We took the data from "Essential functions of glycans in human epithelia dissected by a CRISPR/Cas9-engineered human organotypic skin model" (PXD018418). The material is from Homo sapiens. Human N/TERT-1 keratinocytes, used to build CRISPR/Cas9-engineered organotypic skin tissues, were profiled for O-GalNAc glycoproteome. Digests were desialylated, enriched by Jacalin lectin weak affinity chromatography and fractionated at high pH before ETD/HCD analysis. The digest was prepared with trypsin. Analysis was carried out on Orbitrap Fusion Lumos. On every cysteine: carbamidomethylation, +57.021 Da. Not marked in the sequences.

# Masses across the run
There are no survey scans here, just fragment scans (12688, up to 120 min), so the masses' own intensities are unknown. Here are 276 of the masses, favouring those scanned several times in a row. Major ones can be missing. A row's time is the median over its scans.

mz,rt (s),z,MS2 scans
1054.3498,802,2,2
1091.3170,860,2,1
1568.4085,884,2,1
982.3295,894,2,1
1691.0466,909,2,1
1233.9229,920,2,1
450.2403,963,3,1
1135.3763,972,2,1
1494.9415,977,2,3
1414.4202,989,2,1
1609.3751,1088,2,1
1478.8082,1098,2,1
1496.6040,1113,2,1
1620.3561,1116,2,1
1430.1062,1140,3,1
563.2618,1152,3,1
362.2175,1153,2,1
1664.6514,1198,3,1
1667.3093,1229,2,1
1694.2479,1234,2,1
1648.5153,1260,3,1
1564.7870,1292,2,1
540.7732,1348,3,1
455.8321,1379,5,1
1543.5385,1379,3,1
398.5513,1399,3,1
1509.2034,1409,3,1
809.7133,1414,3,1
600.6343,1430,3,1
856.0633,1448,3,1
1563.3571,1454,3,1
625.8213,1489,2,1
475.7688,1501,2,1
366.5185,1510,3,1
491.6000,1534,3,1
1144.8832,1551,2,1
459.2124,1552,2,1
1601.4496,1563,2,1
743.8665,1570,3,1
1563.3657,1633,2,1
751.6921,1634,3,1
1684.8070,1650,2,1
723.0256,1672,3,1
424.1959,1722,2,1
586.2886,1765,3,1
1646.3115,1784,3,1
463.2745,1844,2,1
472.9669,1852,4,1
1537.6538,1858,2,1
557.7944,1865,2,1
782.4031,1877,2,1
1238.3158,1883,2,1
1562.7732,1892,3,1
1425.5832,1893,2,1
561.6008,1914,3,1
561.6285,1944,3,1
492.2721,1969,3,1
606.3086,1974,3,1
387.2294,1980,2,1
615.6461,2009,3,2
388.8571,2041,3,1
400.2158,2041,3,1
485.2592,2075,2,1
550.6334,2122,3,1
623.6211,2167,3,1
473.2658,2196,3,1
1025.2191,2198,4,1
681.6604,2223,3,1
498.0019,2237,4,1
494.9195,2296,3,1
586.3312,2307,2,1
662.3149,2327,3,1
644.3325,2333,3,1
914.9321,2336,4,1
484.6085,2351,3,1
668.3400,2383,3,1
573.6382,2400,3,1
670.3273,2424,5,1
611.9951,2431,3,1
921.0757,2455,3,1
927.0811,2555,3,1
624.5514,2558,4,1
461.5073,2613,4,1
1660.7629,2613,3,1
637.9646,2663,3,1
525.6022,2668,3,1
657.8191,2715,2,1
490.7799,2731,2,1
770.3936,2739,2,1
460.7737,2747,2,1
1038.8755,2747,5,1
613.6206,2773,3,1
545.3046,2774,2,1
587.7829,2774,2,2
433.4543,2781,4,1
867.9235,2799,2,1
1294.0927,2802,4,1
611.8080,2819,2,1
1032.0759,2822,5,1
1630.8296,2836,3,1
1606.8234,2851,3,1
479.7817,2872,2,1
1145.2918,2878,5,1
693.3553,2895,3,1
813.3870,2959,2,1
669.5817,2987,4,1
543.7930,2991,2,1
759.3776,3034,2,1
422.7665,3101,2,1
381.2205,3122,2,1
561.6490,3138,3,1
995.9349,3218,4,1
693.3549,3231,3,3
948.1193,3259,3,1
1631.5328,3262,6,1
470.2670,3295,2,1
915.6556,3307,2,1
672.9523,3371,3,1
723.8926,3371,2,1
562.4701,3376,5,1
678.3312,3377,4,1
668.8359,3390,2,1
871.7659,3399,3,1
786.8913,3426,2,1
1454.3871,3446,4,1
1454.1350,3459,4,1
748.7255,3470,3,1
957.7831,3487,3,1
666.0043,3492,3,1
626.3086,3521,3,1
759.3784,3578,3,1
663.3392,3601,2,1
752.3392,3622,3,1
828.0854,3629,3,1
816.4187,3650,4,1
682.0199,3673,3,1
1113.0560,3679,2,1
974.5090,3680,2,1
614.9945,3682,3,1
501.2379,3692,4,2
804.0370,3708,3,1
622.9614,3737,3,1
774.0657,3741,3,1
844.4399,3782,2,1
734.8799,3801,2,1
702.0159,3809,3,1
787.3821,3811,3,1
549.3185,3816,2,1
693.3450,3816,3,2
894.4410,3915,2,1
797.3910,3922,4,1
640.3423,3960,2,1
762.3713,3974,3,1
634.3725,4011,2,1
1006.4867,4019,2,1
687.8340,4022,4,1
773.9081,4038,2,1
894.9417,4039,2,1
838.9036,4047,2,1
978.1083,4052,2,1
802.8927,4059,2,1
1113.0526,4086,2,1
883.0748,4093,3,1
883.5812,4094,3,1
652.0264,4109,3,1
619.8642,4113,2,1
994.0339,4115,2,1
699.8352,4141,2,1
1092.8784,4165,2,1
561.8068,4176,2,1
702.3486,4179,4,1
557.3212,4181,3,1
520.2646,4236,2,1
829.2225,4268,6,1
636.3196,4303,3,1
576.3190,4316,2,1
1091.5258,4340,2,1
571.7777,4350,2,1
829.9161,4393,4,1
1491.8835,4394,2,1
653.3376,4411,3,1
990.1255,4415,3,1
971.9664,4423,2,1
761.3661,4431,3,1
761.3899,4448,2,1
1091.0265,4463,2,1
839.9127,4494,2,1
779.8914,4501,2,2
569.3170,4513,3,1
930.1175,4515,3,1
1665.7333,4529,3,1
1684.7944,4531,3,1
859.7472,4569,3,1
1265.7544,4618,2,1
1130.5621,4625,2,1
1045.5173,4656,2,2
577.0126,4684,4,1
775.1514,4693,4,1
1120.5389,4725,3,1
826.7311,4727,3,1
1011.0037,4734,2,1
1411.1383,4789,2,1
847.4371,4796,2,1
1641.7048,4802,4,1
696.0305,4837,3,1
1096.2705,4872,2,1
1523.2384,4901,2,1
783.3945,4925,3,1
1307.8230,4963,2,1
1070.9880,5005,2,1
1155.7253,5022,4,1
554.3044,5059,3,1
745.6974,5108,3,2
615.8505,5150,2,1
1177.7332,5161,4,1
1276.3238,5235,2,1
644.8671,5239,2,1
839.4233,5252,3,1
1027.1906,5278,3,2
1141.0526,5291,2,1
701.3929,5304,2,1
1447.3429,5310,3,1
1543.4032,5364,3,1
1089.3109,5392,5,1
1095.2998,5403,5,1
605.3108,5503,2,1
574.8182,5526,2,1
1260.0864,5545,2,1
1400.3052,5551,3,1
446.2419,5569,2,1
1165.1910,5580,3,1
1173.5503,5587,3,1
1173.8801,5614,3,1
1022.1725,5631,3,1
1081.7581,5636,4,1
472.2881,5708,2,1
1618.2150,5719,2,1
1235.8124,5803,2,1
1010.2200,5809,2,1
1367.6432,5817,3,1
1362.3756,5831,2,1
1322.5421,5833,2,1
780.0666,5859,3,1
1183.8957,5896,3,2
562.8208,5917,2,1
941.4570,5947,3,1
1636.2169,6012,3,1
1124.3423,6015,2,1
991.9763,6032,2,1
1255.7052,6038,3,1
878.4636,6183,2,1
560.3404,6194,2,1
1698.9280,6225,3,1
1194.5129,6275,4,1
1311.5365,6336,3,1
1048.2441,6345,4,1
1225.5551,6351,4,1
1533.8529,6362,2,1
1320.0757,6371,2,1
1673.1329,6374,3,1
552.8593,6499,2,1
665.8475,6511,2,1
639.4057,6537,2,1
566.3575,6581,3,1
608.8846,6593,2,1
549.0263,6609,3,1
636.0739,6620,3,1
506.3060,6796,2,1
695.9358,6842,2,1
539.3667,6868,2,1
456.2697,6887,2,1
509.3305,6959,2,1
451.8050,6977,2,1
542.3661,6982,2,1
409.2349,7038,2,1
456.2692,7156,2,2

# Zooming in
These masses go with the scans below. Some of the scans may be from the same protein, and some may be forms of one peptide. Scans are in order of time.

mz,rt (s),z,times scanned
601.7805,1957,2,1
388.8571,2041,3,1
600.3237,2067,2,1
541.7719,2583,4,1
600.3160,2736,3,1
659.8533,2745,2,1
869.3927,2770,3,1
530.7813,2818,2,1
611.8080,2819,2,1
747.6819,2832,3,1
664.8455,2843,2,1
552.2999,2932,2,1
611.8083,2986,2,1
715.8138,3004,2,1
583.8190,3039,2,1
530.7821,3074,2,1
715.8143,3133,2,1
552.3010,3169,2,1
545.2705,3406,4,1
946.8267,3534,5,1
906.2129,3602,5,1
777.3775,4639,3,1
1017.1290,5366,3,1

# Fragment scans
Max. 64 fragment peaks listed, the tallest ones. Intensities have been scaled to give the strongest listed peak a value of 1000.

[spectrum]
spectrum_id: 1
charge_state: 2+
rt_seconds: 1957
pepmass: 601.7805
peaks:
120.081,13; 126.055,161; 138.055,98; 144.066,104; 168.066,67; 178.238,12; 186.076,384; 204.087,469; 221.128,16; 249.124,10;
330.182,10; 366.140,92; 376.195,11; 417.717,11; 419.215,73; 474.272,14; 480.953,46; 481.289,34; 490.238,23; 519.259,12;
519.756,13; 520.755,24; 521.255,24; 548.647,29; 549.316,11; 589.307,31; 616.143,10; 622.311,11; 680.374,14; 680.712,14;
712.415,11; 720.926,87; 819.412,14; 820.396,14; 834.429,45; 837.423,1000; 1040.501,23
Peptide candidates:
* FTVNSNR and O-linked sugar of composition HexNAc1Hex1 (+365.132 Da), position not fixed by the fragments, probability 90%
From: Polypeptide N-acetylgalactosaminyltransferase 5 (GALNT5, Q7Z7M9)
What each peak is: 120.081: imm. F, 138.055: HexNAc fragment, 144.066: HexNAc fragment, 168.066: HexNAc-2H2O, 186.076: HexNAc-H2O, 204.087: HexNAc, 221.128: a2, 249.124: b2, 330.182: b3-H2O, 366.140: HexHexNAc, 376.195: y3, 419.215: Y0²⁺, 490.238: y4, 520.755: Y1²⁺, 521.255: Y1²⁺+i, 589.307: y5, 837.423: Y0, 1040.501: Y1

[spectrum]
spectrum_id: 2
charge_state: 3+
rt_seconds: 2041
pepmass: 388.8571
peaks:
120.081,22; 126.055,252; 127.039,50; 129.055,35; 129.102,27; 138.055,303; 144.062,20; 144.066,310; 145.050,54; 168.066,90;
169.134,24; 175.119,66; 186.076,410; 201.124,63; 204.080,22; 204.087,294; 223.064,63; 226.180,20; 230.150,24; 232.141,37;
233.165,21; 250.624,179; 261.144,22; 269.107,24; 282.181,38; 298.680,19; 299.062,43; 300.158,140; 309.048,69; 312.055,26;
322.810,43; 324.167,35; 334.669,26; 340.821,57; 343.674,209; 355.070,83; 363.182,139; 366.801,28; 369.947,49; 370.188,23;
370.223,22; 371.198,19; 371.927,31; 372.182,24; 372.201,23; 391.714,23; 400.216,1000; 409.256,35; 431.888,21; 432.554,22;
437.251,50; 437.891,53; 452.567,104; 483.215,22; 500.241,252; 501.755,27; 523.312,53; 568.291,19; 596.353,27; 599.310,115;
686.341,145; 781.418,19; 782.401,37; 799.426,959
Peptide candidates:
* IS[+365.1322]VHMGR, probability 90%
From: Polypeptide N-acetylgalactosaminyltransferase 5 (GALNT5, Q7Z7M9)
What each peak is: 138.055: HexNAc fragment, 144.066: HexNAc fragment, 168.066: HexNAc-2H2O, 175.119: y1, 186.076: HexNAc-H2O, 201.124: b2, 204.087: HexNAc, 232.141: y2, 250.624: y4²⁺, 269.107: internal HM, 282.181: b3-H2O, 300.158: y5²⁺, 324.167: internal SVH, 334.669: y6-H2O²⁺, 343.674: y6²⁺, 363.182: y3, 400.216: Y0²⁺, 409.256: a4, 437.251: b4, 483.215: y4-NH3, 500.241: y4, 501.755: Y1²⁺, 568.291: b5, 599.310: y5, 686.341: y6, 799.426: Y0

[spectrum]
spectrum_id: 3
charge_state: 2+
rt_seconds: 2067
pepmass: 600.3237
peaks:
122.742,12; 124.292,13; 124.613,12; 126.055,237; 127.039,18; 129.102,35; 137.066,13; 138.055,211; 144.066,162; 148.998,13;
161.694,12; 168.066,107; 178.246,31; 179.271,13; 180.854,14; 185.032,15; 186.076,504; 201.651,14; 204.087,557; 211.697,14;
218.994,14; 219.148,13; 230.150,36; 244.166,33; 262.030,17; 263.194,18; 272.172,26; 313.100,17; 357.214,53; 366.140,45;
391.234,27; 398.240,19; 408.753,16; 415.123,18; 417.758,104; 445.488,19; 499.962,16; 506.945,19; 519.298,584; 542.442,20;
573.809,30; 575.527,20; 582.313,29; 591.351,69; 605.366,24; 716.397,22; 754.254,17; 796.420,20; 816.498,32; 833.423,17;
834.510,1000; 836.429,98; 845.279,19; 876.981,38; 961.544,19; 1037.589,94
Peptide candidates:
* TKTIFPK plus O-linked sugar of composition HexNAc1Hex1 (+365.132 Da), site not determined, probability 90%
From: Polypeptide N-acetylgalactosaminyltransferase 5 (GALNT5, Q7Z7M9)
What each peak is: 129.102: y1-H2O, 138.055: HexNAc fragment, 144.066: HexNAc fragment, 168.066: HexNAc-2H2O, 186.076: HexNAc-H2O, 204.087: HexNAc, 230.150: b2, 244.166: y2, 366.140: HexHexNAc, 391.234: y3, 417.758: Y0²⁺, 519.298: Y1²⁺, 591.351: b5, 605.366: y5, 834.510: Y0, 1037.589: Y1

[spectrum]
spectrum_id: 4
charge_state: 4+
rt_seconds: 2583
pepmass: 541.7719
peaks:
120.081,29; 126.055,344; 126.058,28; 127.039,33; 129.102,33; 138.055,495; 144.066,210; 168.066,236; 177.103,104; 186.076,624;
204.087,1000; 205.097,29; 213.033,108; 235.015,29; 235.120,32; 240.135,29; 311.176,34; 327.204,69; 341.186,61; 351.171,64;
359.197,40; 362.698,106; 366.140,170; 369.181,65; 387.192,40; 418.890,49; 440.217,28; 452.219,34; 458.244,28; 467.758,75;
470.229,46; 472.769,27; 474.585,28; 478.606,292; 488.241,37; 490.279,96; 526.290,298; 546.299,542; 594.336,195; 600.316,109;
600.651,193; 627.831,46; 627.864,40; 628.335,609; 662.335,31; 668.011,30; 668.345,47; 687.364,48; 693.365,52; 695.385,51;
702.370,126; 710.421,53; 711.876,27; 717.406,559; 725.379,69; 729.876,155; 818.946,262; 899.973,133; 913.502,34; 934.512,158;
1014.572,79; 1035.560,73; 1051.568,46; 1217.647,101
Peptide candidates: no reliable match

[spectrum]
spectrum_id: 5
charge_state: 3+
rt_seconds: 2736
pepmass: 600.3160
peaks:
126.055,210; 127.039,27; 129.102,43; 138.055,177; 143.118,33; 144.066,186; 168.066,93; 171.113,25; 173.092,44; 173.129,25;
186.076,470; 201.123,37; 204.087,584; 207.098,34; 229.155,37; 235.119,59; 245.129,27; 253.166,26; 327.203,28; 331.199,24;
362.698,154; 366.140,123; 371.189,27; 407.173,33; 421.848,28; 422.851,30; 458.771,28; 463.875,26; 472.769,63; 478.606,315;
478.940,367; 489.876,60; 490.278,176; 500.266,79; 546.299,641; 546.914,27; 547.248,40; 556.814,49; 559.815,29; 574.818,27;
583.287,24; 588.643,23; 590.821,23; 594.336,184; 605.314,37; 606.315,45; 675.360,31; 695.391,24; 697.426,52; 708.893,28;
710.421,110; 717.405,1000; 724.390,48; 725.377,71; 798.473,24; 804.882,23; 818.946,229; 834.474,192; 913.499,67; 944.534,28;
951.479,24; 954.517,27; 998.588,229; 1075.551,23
Peptide candidates: no peptide assigned

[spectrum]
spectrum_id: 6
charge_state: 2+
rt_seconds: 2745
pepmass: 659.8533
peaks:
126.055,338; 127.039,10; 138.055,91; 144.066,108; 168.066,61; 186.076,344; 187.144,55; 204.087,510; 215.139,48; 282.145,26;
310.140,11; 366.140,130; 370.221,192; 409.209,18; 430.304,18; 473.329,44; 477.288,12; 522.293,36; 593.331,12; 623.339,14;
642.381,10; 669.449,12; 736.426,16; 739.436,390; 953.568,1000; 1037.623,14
Peptide candidates:
* T[+365.1322]IPPDVIAK, probability 90%
From: Polypeptide N-acetylgalactosaminyltransferase 5 (GALNT5, Q7Z7M9)
What each peak is: 138.055: HexNAc fragment, 144.066: HexNAc fragment, 168.066: HexNAc-2H2O, 186.076: HexNAc-H2O, 187.144: a2, 204.087: HexNAc, 215.139: b2, 310.140: internal PPD, 366.140: HexHexNAc, 370.221: y7²⁺, 409.209: internal PPDV, 430.304: y4, 477.288: Y0²⁺, 522.293: internal PPDVI, 593.331: internal PPDVIA, 623.339: b6, 642.381: y6, 736.426: b7, 739.436: y7, 953.568: Y0

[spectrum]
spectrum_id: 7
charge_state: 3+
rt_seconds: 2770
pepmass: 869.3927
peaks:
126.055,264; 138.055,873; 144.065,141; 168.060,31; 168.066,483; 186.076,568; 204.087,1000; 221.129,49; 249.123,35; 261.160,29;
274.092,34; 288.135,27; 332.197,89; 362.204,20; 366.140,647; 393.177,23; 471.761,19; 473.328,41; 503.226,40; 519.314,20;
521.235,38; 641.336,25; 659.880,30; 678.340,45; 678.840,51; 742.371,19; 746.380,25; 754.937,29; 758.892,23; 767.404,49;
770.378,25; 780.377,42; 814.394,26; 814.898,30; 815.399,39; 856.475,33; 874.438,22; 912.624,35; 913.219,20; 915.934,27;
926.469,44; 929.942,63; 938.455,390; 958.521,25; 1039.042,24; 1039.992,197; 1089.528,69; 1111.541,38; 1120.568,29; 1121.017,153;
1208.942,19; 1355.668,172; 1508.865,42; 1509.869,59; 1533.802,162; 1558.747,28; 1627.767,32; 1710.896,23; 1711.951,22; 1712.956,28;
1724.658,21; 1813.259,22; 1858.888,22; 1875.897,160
Peptide candidates:
* FTGSQPFGQGVEHATANK, carrying O-linked sugar of composition HexNAc2Hex2 (+730.264 Da) at an undetermined site, probability 90%
From: Thrombospondin-1 (THBS1, P07996)
What each peak is: 138.055: HexNAc fragment, 144.065: HexNAc fragment, 168.066: HexNAc-2H2O, 186.076: HexNAc-H2O, 204.087: HexNAc, 221.129: a2, 249.123: b2, 288.135: b3-H2O, 332.197: y3, 366.140: HexHexNAc, 393.177: b4, 503.226: b5-H2O, 521.235: b5, 641.336: y6, 678.340: y13²⁺, 678.840: y13²⁺+i, 742.371: y14²⁺, 770.378: y7, 814.394: y16²⁺, 814.898: y16²⁺+i, 815.399: y16²⁺+2i, 926.469: y9, 938.455: Y0²⁺, 1039.992: Y1²⁺, 1111.541: y11, 1355.668: y13, 1627.767: y16, 1875.897: Y0

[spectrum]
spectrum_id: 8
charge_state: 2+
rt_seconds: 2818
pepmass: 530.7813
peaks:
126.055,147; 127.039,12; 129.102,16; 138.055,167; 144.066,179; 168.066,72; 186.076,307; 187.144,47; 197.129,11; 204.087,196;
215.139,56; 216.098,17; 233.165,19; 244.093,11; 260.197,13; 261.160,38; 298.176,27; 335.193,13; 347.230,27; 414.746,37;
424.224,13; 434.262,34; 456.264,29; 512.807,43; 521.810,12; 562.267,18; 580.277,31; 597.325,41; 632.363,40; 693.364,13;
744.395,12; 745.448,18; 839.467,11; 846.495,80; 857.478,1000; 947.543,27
Peptide candidates:
* IFYSSIK with O-linked sugar of composition HexNAc1 (+203.079 Da) (unlocalised), probability 90%
From: Polypeptide N-acetylgalactosaminyltransferase 5 (GALNT5, Q7Z7M9)
What each peak is: 129.102: y1-H2O, 138.055: HexNAc fragment, 144.066: HexNAc fragment, 168.066: HexNAc-2H2O, 186.076: HexNAc-H2O, 204.087: HexNAc, 233.165: a2, 260.197: y2, 261.160: b2, 347.230: y3, 424.224: b3, 434.262: y4, 580.277: b5-H2O, 597.325: y5, 693.364: b6-H2O, 744.395: y6, 857.478: Y0

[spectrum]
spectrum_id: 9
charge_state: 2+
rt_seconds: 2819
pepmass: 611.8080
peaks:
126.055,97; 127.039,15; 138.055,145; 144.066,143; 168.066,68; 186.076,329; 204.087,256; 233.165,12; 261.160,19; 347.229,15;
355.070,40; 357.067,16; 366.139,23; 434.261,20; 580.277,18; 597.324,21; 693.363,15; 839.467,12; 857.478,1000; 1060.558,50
Peptide candidates:
* IFYSSIK with O-linked sugar of composition HexNAc1Hex1 (+365.132 Da); the site is not settled, probability 90%
From: Polypeptide N-acetylgalactosaminyltransferase 5 (GALNT5, Q7Z7M9)
What each peak is: 138.055: HexNAc fragment, 144.066: HexNAc fragment, 168.066: HexNAc-2H2O, 186.076: HexNAc-H2O, 204.087: HexNAc, 233.165: a2, 261.160: b2, 347.229: y3, 366.139: HexHexNAc, 434.261: y4, 580.277: b5-H2O, 597.324: y5, 693.363: b6-H2O, 857.478: Y0, 1060.558: Y1

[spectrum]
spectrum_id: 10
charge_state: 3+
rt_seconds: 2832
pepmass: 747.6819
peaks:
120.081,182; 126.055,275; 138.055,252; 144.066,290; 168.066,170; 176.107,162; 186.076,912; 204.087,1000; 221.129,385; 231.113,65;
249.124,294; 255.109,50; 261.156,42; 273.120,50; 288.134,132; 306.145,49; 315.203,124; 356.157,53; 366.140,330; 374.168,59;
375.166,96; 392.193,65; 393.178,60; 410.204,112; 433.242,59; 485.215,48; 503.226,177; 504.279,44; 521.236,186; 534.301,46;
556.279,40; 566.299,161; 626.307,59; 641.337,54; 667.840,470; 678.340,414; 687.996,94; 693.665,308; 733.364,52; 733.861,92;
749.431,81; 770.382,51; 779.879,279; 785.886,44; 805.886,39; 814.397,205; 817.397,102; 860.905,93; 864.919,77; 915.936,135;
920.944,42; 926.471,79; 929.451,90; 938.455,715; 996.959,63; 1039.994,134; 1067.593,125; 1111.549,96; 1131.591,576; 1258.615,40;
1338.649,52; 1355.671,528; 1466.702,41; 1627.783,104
Peptide candidates:
* FTGSQPFGQGVEHATANK and O-linked sugar of composition HexNAc1Hex1 (+365.132 Da), position not fixed by the fragments, probability 90%
From: Thrombospondin-1 (THBS1, P07996)
What each peak is: 120.081: imm. F, 138.055: HexNAc fragment, 144.066: HexNAc fragment, 168.066: HexNAc-2H2O, 186.076: HexNAc-H2O, 204.087: HexNAc, 221.129: a2, 231.113: b2-H2O, 249.124: b2, 255.109: internal GSQ-H2O, 261.156: y2, 273.120: internal GSQ, 288.134: b3-H2O, 306.145: b3, 366.140: HexHexNAc, 374.168: internal TGSQ, 375.166: b4-H2O, 393.178: b4, 433.242: y4, 503.226: b5-H2O, 504.279: y5, 521.236: b5, 556.279: y11²⁺, 641.337: y6, 678.340: y13²⁺, 693.665: Y1³⁺, 733.364: y14-H2O²⁺, 733.861: y14-NH3²⁺, 770.382: y7, 785.886: y15²⁺, 805.886: y16-NH3²⁺, 814.397: y16²⁺, 864.919: y17²⁺, 926.471: y9, 938.455: Y0²⁺, 1039.994: Y1²⁺, 1111.549: y11, 1258.615: y12, 1338.649: y13-NH3, 1355.671: y13, 1466.702: y14-NH3, 1627.783: y16

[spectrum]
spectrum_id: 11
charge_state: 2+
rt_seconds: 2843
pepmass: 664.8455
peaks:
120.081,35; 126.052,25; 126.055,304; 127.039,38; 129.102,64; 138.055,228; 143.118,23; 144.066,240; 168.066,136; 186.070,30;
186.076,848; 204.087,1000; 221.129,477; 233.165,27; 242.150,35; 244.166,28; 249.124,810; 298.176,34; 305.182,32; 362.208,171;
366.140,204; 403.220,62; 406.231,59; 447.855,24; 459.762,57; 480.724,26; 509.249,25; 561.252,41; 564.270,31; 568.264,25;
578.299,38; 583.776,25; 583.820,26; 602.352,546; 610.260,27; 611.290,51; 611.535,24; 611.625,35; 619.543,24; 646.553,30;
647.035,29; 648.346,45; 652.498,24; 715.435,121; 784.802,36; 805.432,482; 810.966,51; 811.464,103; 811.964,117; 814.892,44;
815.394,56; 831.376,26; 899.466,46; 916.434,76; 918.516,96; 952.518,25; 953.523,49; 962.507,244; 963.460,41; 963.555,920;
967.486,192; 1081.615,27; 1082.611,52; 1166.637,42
Peptide candidates:
* TFIPVTSAK + O-linked sugar of composition HexNAc1Hex1 (+365.132 Da) (site open), probability 90%
From: CD44 antigen (CD44, P16070)
What each peak is: 120.081: imm. F, 129.102: y1-H2O, 138.055: HexNAc fragment, 144.066: HexNAc fragment, 168.066: HexNAc-2H2O, 186.076: HexNAc-H2O, 204.087: HexNAc, 221.129: a2, 249.124: b2, 298.176: internal PVT, 305.182: y3, 362.208: b3, 366.140: HexHexNAc, 406.231: y4, 583.820: Y1²⁺, 602.352: y6, 715.435: y7, 963.555: Y0, 1166.637: Y1

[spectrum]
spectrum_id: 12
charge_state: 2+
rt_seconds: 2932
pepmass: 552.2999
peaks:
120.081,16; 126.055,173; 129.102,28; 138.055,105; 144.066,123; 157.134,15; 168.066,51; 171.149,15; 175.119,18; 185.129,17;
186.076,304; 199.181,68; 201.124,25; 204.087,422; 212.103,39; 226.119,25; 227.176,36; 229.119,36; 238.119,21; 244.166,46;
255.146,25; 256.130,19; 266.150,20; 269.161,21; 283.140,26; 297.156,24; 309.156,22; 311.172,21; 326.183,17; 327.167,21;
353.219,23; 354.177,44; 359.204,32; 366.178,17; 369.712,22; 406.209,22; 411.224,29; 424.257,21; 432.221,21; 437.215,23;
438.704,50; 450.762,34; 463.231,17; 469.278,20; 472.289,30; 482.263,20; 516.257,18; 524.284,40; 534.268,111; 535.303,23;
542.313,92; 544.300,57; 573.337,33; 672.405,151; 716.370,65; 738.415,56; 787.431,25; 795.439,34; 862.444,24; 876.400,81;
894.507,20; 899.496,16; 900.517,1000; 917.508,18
Peptide candidates:
* IDVTLSPR with O-linked sugar of composition HexNAc1 (+203.079 Da) (unlocalised), probability 90%
From: Polypeptide N-acetylgalactosaminyltransferase 5 (GALNT5, Q7Z7M9)
What each peak is: 138.055: HexNAc fragment, 144.066: HexNAc fragment, 168.066: HexNAc-2H2O, 175.119: y1, 186.076: HexNAc-H2O, 201.124: a2, 204.087: HexNAc, 229.119: b2, 255.146: y2-NH3, 359.204: y3, 411.224: b4-H2O, 450.762: Y0²⁺, 472.289: y4, 573.337: y5, 672.405: y6, 787.431: y7, 900.517: Y0

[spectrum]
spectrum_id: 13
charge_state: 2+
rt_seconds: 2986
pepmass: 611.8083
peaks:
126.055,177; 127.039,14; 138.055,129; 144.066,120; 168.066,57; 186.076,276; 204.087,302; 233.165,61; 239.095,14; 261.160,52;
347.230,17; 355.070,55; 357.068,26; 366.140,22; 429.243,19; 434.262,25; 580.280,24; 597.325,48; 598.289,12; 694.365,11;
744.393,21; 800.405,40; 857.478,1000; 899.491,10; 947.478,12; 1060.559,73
Peptide candidates:
* IFYSSIK + O-linked sugar of composition HexNAc1Hex1 (+365.132 Da) (site open), probability 90%
From: Polypeptide N-acetylgalactosaminyltransferase 5 (GALNT5, Q7Z7M9)
What each peak is: 138.055: HexNAc fragment, 144.066: HexNAc fragment, 168.066: HexNAc-2H2O, 186.076: HexNAc-H2O, 204.087: HexNAc, 233.165: a2, 261.160: b2, 347.230: y3, 366.140: HexHexNAc, 429.243: Y0²⁺, 434.262: y4, 580.280: b5-H2O, 597.325: y5, 598.289: b5, 744.393: y6, 857.478: Y0, 1060.559: Y1

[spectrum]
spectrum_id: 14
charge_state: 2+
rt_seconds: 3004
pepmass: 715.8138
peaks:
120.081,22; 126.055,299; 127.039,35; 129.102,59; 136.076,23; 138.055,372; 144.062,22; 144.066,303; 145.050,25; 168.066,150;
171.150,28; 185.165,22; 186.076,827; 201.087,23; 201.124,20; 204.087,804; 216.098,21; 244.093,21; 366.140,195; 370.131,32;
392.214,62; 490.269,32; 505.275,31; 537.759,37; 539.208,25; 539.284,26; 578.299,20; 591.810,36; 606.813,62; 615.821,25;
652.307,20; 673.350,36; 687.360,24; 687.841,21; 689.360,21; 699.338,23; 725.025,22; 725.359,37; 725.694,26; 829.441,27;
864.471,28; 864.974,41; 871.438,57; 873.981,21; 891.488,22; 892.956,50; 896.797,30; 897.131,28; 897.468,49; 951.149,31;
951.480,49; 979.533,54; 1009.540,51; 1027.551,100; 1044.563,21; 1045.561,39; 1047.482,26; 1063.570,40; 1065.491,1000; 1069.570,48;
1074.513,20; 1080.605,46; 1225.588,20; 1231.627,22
Peptide candidates: unidentified

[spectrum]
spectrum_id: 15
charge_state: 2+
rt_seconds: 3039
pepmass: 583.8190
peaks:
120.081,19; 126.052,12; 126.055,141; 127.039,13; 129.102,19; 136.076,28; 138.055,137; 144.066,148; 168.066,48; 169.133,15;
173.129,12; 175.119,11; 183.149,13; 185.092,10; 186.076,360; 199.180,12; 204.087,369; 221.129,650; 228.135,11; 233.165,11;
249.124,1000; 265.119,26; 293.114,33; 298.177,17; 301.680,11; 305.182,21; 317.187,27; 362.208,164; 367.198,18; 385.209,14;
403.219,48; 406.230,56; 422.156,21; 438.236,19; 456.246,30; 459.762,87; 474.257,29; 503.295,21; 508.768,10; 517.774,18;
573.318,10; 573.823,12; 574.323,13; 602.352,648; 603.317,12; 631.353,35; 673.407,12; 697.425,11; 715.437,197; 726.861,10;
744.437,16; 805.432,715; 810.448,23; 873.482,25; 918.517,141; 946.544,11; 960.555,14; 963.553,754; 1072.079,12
Peptide candidates:
* TFIPVTSAK + O-linked sugar of composition HexNAc1 (+203.079 Da) (site open), probability 90%
From: CD44 antigen (CD44, P16070)
What each peak is: 120.081: imm. F, 129.102: y1-H2O, 138.055: HexNAc fragment, 144.066: HexNAc fragment, 168.066: HexNAc-2H2O, 186.076: HexNAc-H2O, 204.087: HexNAc, 221.129: a2, 249.124: b2, 298.177: internal PVT, 301.680: y6²⁺, 305.182: y3, 362.208: b3, 385.209: internal PVTS, 406.230: y4, 456.246: internal PVTSA, 602.352: y6, 697.425: y7-H2O, 715.437: y7, 963.553: Y0

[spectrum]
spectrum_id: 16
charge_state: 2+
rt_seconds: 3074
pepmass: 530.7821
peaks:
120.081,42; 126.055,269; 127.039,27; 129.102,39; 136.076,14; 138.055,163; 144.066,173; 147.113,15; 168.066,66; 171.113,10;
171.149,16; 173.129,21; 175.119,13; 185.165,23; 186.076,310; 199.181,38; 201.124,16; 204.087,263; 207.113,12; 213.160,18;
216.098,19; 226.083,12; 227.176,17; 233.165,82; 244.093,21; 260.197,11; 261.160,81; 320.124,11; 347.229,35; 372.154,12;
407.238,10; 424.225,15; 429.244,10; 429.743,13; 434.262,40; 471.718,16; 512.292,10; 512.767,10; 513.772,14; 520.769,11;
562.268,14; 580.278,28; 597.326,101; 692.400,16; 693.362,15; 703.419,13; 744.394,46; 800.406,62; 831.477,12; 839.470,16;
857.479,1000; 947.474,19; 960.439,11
Peptide candidates:
* IFYSSIK + O-linked sugar of composition HexNAc1 (+203.079 Da) (site open), probability 90%
From: Polypeptide N-acetylgalactosaminyltransferase 5 (GALNT5, Q7Z7M9)
What each peak is: 120.081: imm. F, 129.102: y1-H2O, 136.076: imm. Y, 138.055: HexNAc fragment, 144.066: HexNAc fragment, 147.113: y1, 168.066: HexNAc-2H2O, 173.129: internal SI-CO, 186.076: HexNAc-H2O, 201.124: internal SI, 204.087: HexNAc, 233.165: a2, 260.197: y2, 261.160: b2, 347.229: y3, 424.225: b3, 429.244: Y0²⁺, 434.262: y4, 580.278: b5-H2O, 597.326: y5, 693.362: b6-H2O, 744.394: y6, 857.479: Y0

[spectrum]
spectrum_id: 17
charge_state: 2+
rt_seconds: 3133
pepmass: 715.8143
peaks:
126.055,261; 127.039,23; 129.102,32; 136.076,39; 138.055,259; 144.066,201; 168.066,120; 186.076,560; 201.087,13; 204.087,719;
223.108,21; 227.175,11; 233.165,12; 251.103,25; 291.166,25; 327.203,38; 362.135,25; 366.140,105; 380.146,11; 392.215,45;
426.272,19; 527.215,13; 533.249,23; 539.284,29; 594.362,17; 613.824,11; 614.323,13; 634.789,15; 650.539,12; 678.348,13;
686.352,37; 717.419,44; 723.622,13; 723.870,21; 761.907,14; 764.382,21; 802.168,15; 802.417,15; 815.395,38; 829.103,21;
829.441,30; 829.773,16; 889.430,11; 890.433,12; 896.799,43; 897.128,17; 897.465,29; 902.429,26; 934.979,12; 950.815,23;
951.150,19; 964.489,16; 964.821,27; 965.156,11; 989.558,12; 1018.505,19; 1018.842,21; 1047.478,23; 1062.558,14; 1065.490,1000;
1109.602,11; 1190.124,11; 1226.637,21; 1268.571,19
Peptide candidates:
* YSEFFTGSK, carrying O-linked sugar of composition HexNAc1Hex1 (+365.132 Da) at an undetermined site, probability 90%
From: 45 kDa calcium-binding protein (SDF4, Q9BRK5)
What each peak is: 129.102: y1-H2O, 136.076: imm. Y, 138.055: HexNAc fragment, 144.066: HexNAc fragment, 168.066: HexNAc-2H2O, 186.076: HexNAc-H2O, 204.087: HexNAc, 223.108: a2, 251.103: b2, 291.166: y3, 362.135: b3-H2O, 366.140: HexHexNAc, 380.146: b3, 392.215: y4, 527.215: b4, 533.249: Y0²⁺, 539.284: y5, 634.789: Y1²⁺, 686.352: y6, 815.395: y7, 902.429: y8, 1065.490: Y0, 1268.571: Y1

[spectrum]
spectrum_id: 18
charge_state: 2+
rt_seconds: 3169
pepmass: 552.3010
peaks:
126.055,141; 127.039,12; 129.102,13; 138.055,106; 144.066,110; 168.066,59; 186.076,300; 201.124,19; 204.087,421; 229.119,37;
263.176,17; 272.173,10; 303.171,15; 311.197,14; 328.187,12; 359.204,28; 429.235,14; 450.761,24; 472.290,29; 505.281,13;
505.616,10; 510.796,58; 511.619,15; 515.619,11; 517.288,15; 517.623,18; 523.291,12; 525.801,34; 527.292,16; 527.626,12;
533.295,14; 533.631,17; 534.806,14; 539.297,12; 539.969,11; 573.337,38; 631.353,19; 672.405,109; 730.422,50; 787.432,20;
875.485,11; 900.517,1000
Peptide candidates:
* IDVTLSPR with O-linked sugar of composition HexNAc1 (+203.079 Da) (unlocalised), probability 90%
From: Polypeptide N-acetylgalactosaminyltransferase 5 (GALNT5, Q7Z7M9)
What each peak is: 138.055: HexNAc fragment, 144.066: HexNAc fragment, 168.066: HexNAc-2H2O, 186.076: HexNAc-H2O, 201.124: a2, 204.087: HexNAc, 229.119: b2, 272.173: y2, 328.187: b3, 359.204: y3, 429.235: b4, 450.761: Y0²⁺, 472.290: y4, 573.337: y5, 672.405: y6, 787.432: y7, 900.517: Y0

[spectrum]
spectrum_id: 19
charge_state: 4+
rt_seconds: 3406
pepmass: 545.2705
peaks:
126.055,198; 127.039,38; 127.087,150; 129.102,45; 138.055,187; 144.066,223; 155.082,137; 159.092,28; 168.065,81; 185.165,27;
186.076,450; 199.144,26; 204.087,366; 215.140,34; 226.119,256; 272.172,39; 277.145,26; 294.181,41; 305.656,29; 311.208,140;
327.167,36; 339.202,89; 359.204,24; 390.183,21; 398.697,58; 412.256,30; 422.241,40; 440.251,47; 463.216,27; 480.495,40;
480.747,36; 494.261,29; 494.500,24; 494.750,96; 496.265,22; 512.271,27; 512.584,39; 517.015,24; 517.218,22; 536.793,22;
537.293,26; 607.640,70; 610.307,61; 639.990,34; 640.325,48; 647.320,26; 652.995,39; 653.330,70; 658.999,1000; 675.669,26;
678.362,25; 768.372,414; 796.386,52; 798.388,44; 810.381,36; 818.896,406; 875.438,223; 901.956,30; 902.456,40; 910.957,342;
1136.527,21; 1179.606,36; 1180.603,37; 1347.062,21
Peptide candidates:
* GPALTPIRDEEWGGHSPR with O-linked sugar of composition HexNAc1 (+203.079 Da); the site is not settled, probability 90%
From: Lipolysis-stimulated lipoprotein receptor (LSR, Q86X29)
What each peak is: 127.087: a2, 138.055: HexNAc fragment, 144.066: HexNAc fragment, 155.082: b2, 159.092: imm. W, 168.065: HexNAc-2H2O, 186.076: HexNAc-H2O, 204.087: HexNAc, 215.140: internal LT, 226.119: b3, 272.172: y2, 277.145: y5²⁺, 305.656: y6²⁺, 311.208: a4, 339.202: b4, 359.204: y3, 390.183: y7-NH3²⁺, 398.697: y7²⁺, 412.256: a5, 422.241: b5-H2O, 440.251: b5, 463.216: y8²⁺, 494.500: Y0⁴⁺, 496.265: y4, 512.584: y13³⁺, 607.640: y16³⁺, 610.307: y6, 639.990: y17³⁺, 640.325: y17³⁺+i, 658.999: Y0³⁺, 768.372: y13²⁺, 796.386: y7, 810.381: y14-NH3²⁺, 818.896: y14²⁺, 875.438: y15²⁺, 901.956: y16-H2O²⁺, 902.456: y16-H2O²⁺+i, 910.957: y16²⁺, 1179.606: b11, 1180.603: b11+i

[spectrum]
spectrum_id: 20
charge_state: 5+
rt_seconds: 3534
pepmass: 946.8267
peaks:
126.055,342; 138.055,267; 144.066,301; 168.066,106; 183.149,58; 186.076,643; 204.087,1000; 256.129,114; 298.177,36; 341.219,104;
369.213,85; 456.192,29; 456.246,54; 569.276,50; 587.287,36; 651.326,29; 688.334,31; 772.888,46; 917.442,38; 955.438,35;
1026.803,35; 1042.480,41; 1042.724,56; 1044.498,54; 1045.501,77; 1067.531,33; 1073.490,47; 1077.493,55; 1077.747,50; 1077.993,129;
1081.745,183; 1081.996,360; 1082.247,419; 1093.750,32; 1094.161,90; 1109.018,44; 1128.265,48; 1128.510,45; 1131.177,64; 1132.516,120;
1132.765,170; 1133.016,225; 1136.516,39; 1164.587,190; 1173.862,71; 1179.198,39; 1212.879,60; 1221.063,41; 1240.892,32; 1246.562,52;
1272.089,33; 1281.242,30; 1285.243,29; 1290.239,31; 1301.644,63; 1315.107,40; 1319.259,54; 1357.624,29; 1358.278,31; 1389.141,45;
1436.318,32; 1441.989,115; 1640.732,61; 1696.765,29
Peptide candidates:
* TGPLSMTTQQSNSQSFSTSHEGLEEDKDHPTTSTLTSSNR, carrying O-linked sugar of composition HexNAc2 (+406.159 Da) at an undetermined site, probability 90%
From: CD44 antigen (CD44, P16070)
What each peak is: 138.055: HexNAc fragment, 144.066: HexNAc fragment, 168.066: HexNAc-2H2O, 186.076: HexNAc-H2O, 204.087: HexNAc, 256.129: b3, 298.177: internal PLS, 341.219: a4, 369.213: b4, 456.246: b5, 569.276: b6-H2O, 587.287: b6, 651.326: y12²⁺, 688.334: b7, 772.888: y14²⁺, 917.442: b9, 1026.803: y28³⁺, 1044.498: y19²⁺, 1045.501: b10, 1067.531: y10, 1081.745: Y0⁴⁺, 1081.996: Y0⁴⁺+i, 1082.247: Y0⁴⁺+2i, 1109.018: y20²⁺, 1136.516: y31³⁺, 1164.587: y11, 1179.198: y32³⁺, 1212.879: y33³⁺, 1221.063: y22²⁺, 1290.239: y35³⁺, 1301.644: y12, 1315.107: y24²⁺, 1319.259: y36³⁺, 1441.989: Y0³⁺

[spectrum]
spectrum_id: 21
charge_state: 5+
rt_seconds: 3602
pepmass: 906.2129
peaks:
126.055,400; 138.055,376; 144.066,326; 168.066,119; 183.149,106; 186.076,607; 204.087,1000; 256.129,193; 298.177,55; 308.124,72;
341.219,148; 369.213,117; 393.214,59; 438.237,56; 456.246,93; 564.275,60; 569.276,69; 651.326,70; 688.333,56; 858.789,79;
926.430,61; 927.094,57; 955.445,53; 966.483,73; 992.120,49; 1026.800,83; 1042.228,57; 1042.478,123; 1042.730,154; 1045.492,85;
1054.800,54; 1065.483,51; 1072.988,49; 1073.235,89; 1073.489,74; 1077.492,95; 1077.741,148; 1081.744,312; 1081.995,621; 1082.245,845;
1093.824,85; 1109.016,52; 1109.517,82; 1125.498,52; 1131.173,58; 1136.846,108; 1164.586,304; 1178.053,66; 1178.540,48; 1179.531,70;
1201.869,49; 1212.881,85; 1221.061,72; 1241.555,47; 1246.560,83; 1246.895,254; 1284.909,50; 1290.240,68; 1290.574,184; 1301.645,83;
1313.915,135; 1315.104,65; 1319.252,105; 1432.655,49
Peptide candidates: unknown

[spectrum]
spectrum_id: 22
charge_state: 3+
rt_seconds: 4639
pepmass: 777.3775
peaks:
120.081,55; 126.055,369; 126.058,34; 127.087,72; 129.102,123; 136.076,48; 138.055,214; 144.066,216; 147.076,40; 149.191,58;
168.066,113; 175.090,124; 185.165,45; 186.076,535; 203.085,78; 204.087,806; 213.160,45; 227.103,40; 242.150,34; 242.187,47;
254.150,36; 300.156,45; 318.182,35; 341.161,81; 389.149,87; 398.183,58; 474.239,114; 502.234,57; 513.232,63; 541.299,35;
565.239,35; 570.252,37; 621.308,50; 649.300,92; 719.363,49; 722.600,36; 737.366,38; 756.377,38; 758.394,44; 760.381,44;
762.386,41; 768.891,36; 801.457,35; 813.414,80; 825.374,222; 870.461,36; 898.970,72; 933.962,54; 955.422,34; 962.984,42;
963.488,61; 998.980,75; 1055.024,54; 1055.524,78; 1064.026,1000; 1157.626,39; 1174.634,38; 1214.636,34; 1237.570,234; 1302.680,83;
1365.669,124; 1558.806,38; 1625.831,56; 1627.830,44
Peptide candidates:
* AMEGIFIKPSVEPSAGHDEL with O-linked sugar of composition HexNAc1 (+203.079 Da) (unlocalised), probability 90%
From: Stromal cell-derived factor 2-like protein 1 (SDF2L1, Q9HCN8)
What each peak is: 120.081: imm. F, 138.055: HexNAc fragment, 144.066: HexNAc fragment, 168.066: HexNAc-2H2O, 175.090: a2, 186.076: HexNAc-H2O, 203.085: b2, 204.087: HexNAc, 227.103: internal EP, 242.187: internal IK, 300.156: internal EGI, 318.182: internal GIF, 389.149: b4, 474.239: a5, 502.234: b5, 513.232: y4, 565.239: internal PSAGHD, 570.252: y5, 621.308: a6, 649.300: b6, 762.386: b7, 813.414: y15²⁺, 825.374: y8, 933.962: b18²⁺, 962.984: y18²⁺, 963.488: y18²⁺+i, 1064.026: Y0²⁺, 1237.570: y12, 1302.680: b12, 1365.669: y13, 1625.831: y15

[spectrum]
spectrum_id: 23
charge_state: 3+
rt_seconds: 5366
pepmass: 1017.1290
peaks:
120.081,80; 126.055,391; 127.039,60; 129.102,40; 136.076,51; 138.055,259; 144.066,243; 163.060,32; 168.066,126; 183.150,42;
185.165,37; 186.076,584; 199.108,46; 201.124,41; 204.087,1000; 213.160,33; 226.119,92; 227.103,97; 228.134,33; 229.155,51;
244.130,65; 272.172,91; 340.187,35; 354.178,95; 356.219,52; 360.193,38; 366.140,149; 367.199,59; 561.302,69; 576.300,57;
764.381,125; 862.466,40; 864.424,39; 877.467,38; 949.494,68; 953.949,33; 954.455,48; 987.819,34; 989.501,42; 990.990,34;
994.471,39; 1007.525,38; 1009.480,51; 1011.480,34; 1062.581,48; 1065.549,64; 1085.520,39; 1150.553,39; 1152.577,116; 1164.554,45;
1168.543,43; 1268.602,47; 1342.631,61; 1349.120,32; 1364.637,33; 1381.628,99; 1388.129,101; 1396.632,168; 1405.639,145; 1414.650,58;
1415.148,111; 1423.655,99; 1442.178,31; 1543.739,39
Peptide candidates: unassigned

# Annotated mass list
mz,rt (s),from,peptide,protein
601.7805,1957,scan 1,FTVNSNR + O-linked sugar of composition HexNAc1Hex1 (+365.132 Da) (site open),GALNT5
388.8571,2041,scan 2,IS[+365.1322]VHMGR,GALNT5
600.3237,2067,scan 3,"TKTIFPK plus O-linked sugar of composition HexNAc1Hex1 (+365.132 Da), site not determined",GALNT5
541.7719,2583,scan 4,unlabelled,-
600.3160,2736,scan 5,unlabelled,-
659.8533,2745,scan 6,T[+365.1322]IPPDVIAK,GALNT5
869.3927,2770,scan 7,FTGSQPFGQGVEHATANK with O-linked sugar of composition HexNAc2Hex2 (+730.264 Da) (unlocalised),THBS1
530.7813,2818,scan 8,"IFYSSIK plus O-linked sugar of composition HexNAc1 (+203.079 Da), site not determined",GALNT5
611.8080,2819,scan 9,IFYSSIK + O-linked sugar of composition HexNAc1Hex1 (+365.132 Da) (site open),GALNT5
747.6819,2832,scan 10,"FTGSQPFGQGVEHATANK and O-linked sugar of composition HexNAc1Hex1 (+365.132 Da), position not fixed by the fragments",THBS1
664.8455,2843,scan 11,"TFIPVTSAK and O-linked sugar of composition HexNAc1Hex1 (+365.132 Da), position not fixed by the fragments",CD44
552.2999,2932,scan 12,"IDVTLSPR and O-linked sugar of composition HexNAc1 (+203.079 Da), position not fixed by the fragments",GALNT5
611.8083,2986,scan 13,IFYSSIK with O-linked sugar of composition HexNAc1Hex1 (+365.132 Da) (unlocalised),GALNT5
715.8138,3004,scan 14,unlabelled,-
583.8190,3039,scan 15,TFIPVTSAK with O-linked sugar of composition HexNAc1 (+203.079 Da) (unlocalised),CD44
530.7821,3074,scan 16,"IFYSSIK and O-linked sugar of composition HexNAc1 (+203.079 Da), position not fixed by the fragments",GALNT5
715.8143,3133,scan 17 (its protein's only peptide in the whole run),"YSEFFTGSK and O-linked sugar of composition HexNAc1Hex1 (+365.132 Da), position not fixed by the fragments",SDF4 (rests on one peptide)
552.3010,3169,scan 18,IDVTLSPR with O-linked sugar of composition HexNAc1 (+203.079 Da) (unlocalised),GALNT5
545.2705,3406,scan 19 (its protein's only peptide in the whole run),"GPALTPIRDEEWGGHSPR and O-linked sugar of composition HexNAc1 (+203.079 Da), position not fixed by the fragments",LSR (rests on one peptide)
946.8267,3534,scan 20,"TGPLSMTTQQSNSQSFSTSHEGLEEDKDHPTTSTLTSSNR plus O-linked sugar of composition HexNAc2 (+406.159 Da), site not determined",CD44
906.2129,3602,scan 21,unlabelled,-
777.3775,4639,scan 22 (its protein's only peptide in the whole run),AMEGIFIKPSVEPSAGHDEL with O-linked sugar of composition HexNAc1 (+203.079 Da); the site is not settled,SDF2L1 (rests on one peptide)
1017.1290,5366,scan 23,unlabelled,-

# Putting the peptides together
- Scans 1, 2, 3, 6, 8, 9, 12, 13, 16 and 18: 6 peptides of Polypeptide N-acetylgalactosaminyltransferase 5 (GALNT5, Q7Z7M9). These scans cover residues 66-72, 184-190, 281-287, 343-349, 426-433 and 648-656 of its 940 residues.
- Scans 11, 15 and 20: 2 peptides of CD44 antigen (CD44, P16070). These scans cover residues 498-537 and 572-580 of its 742 residues.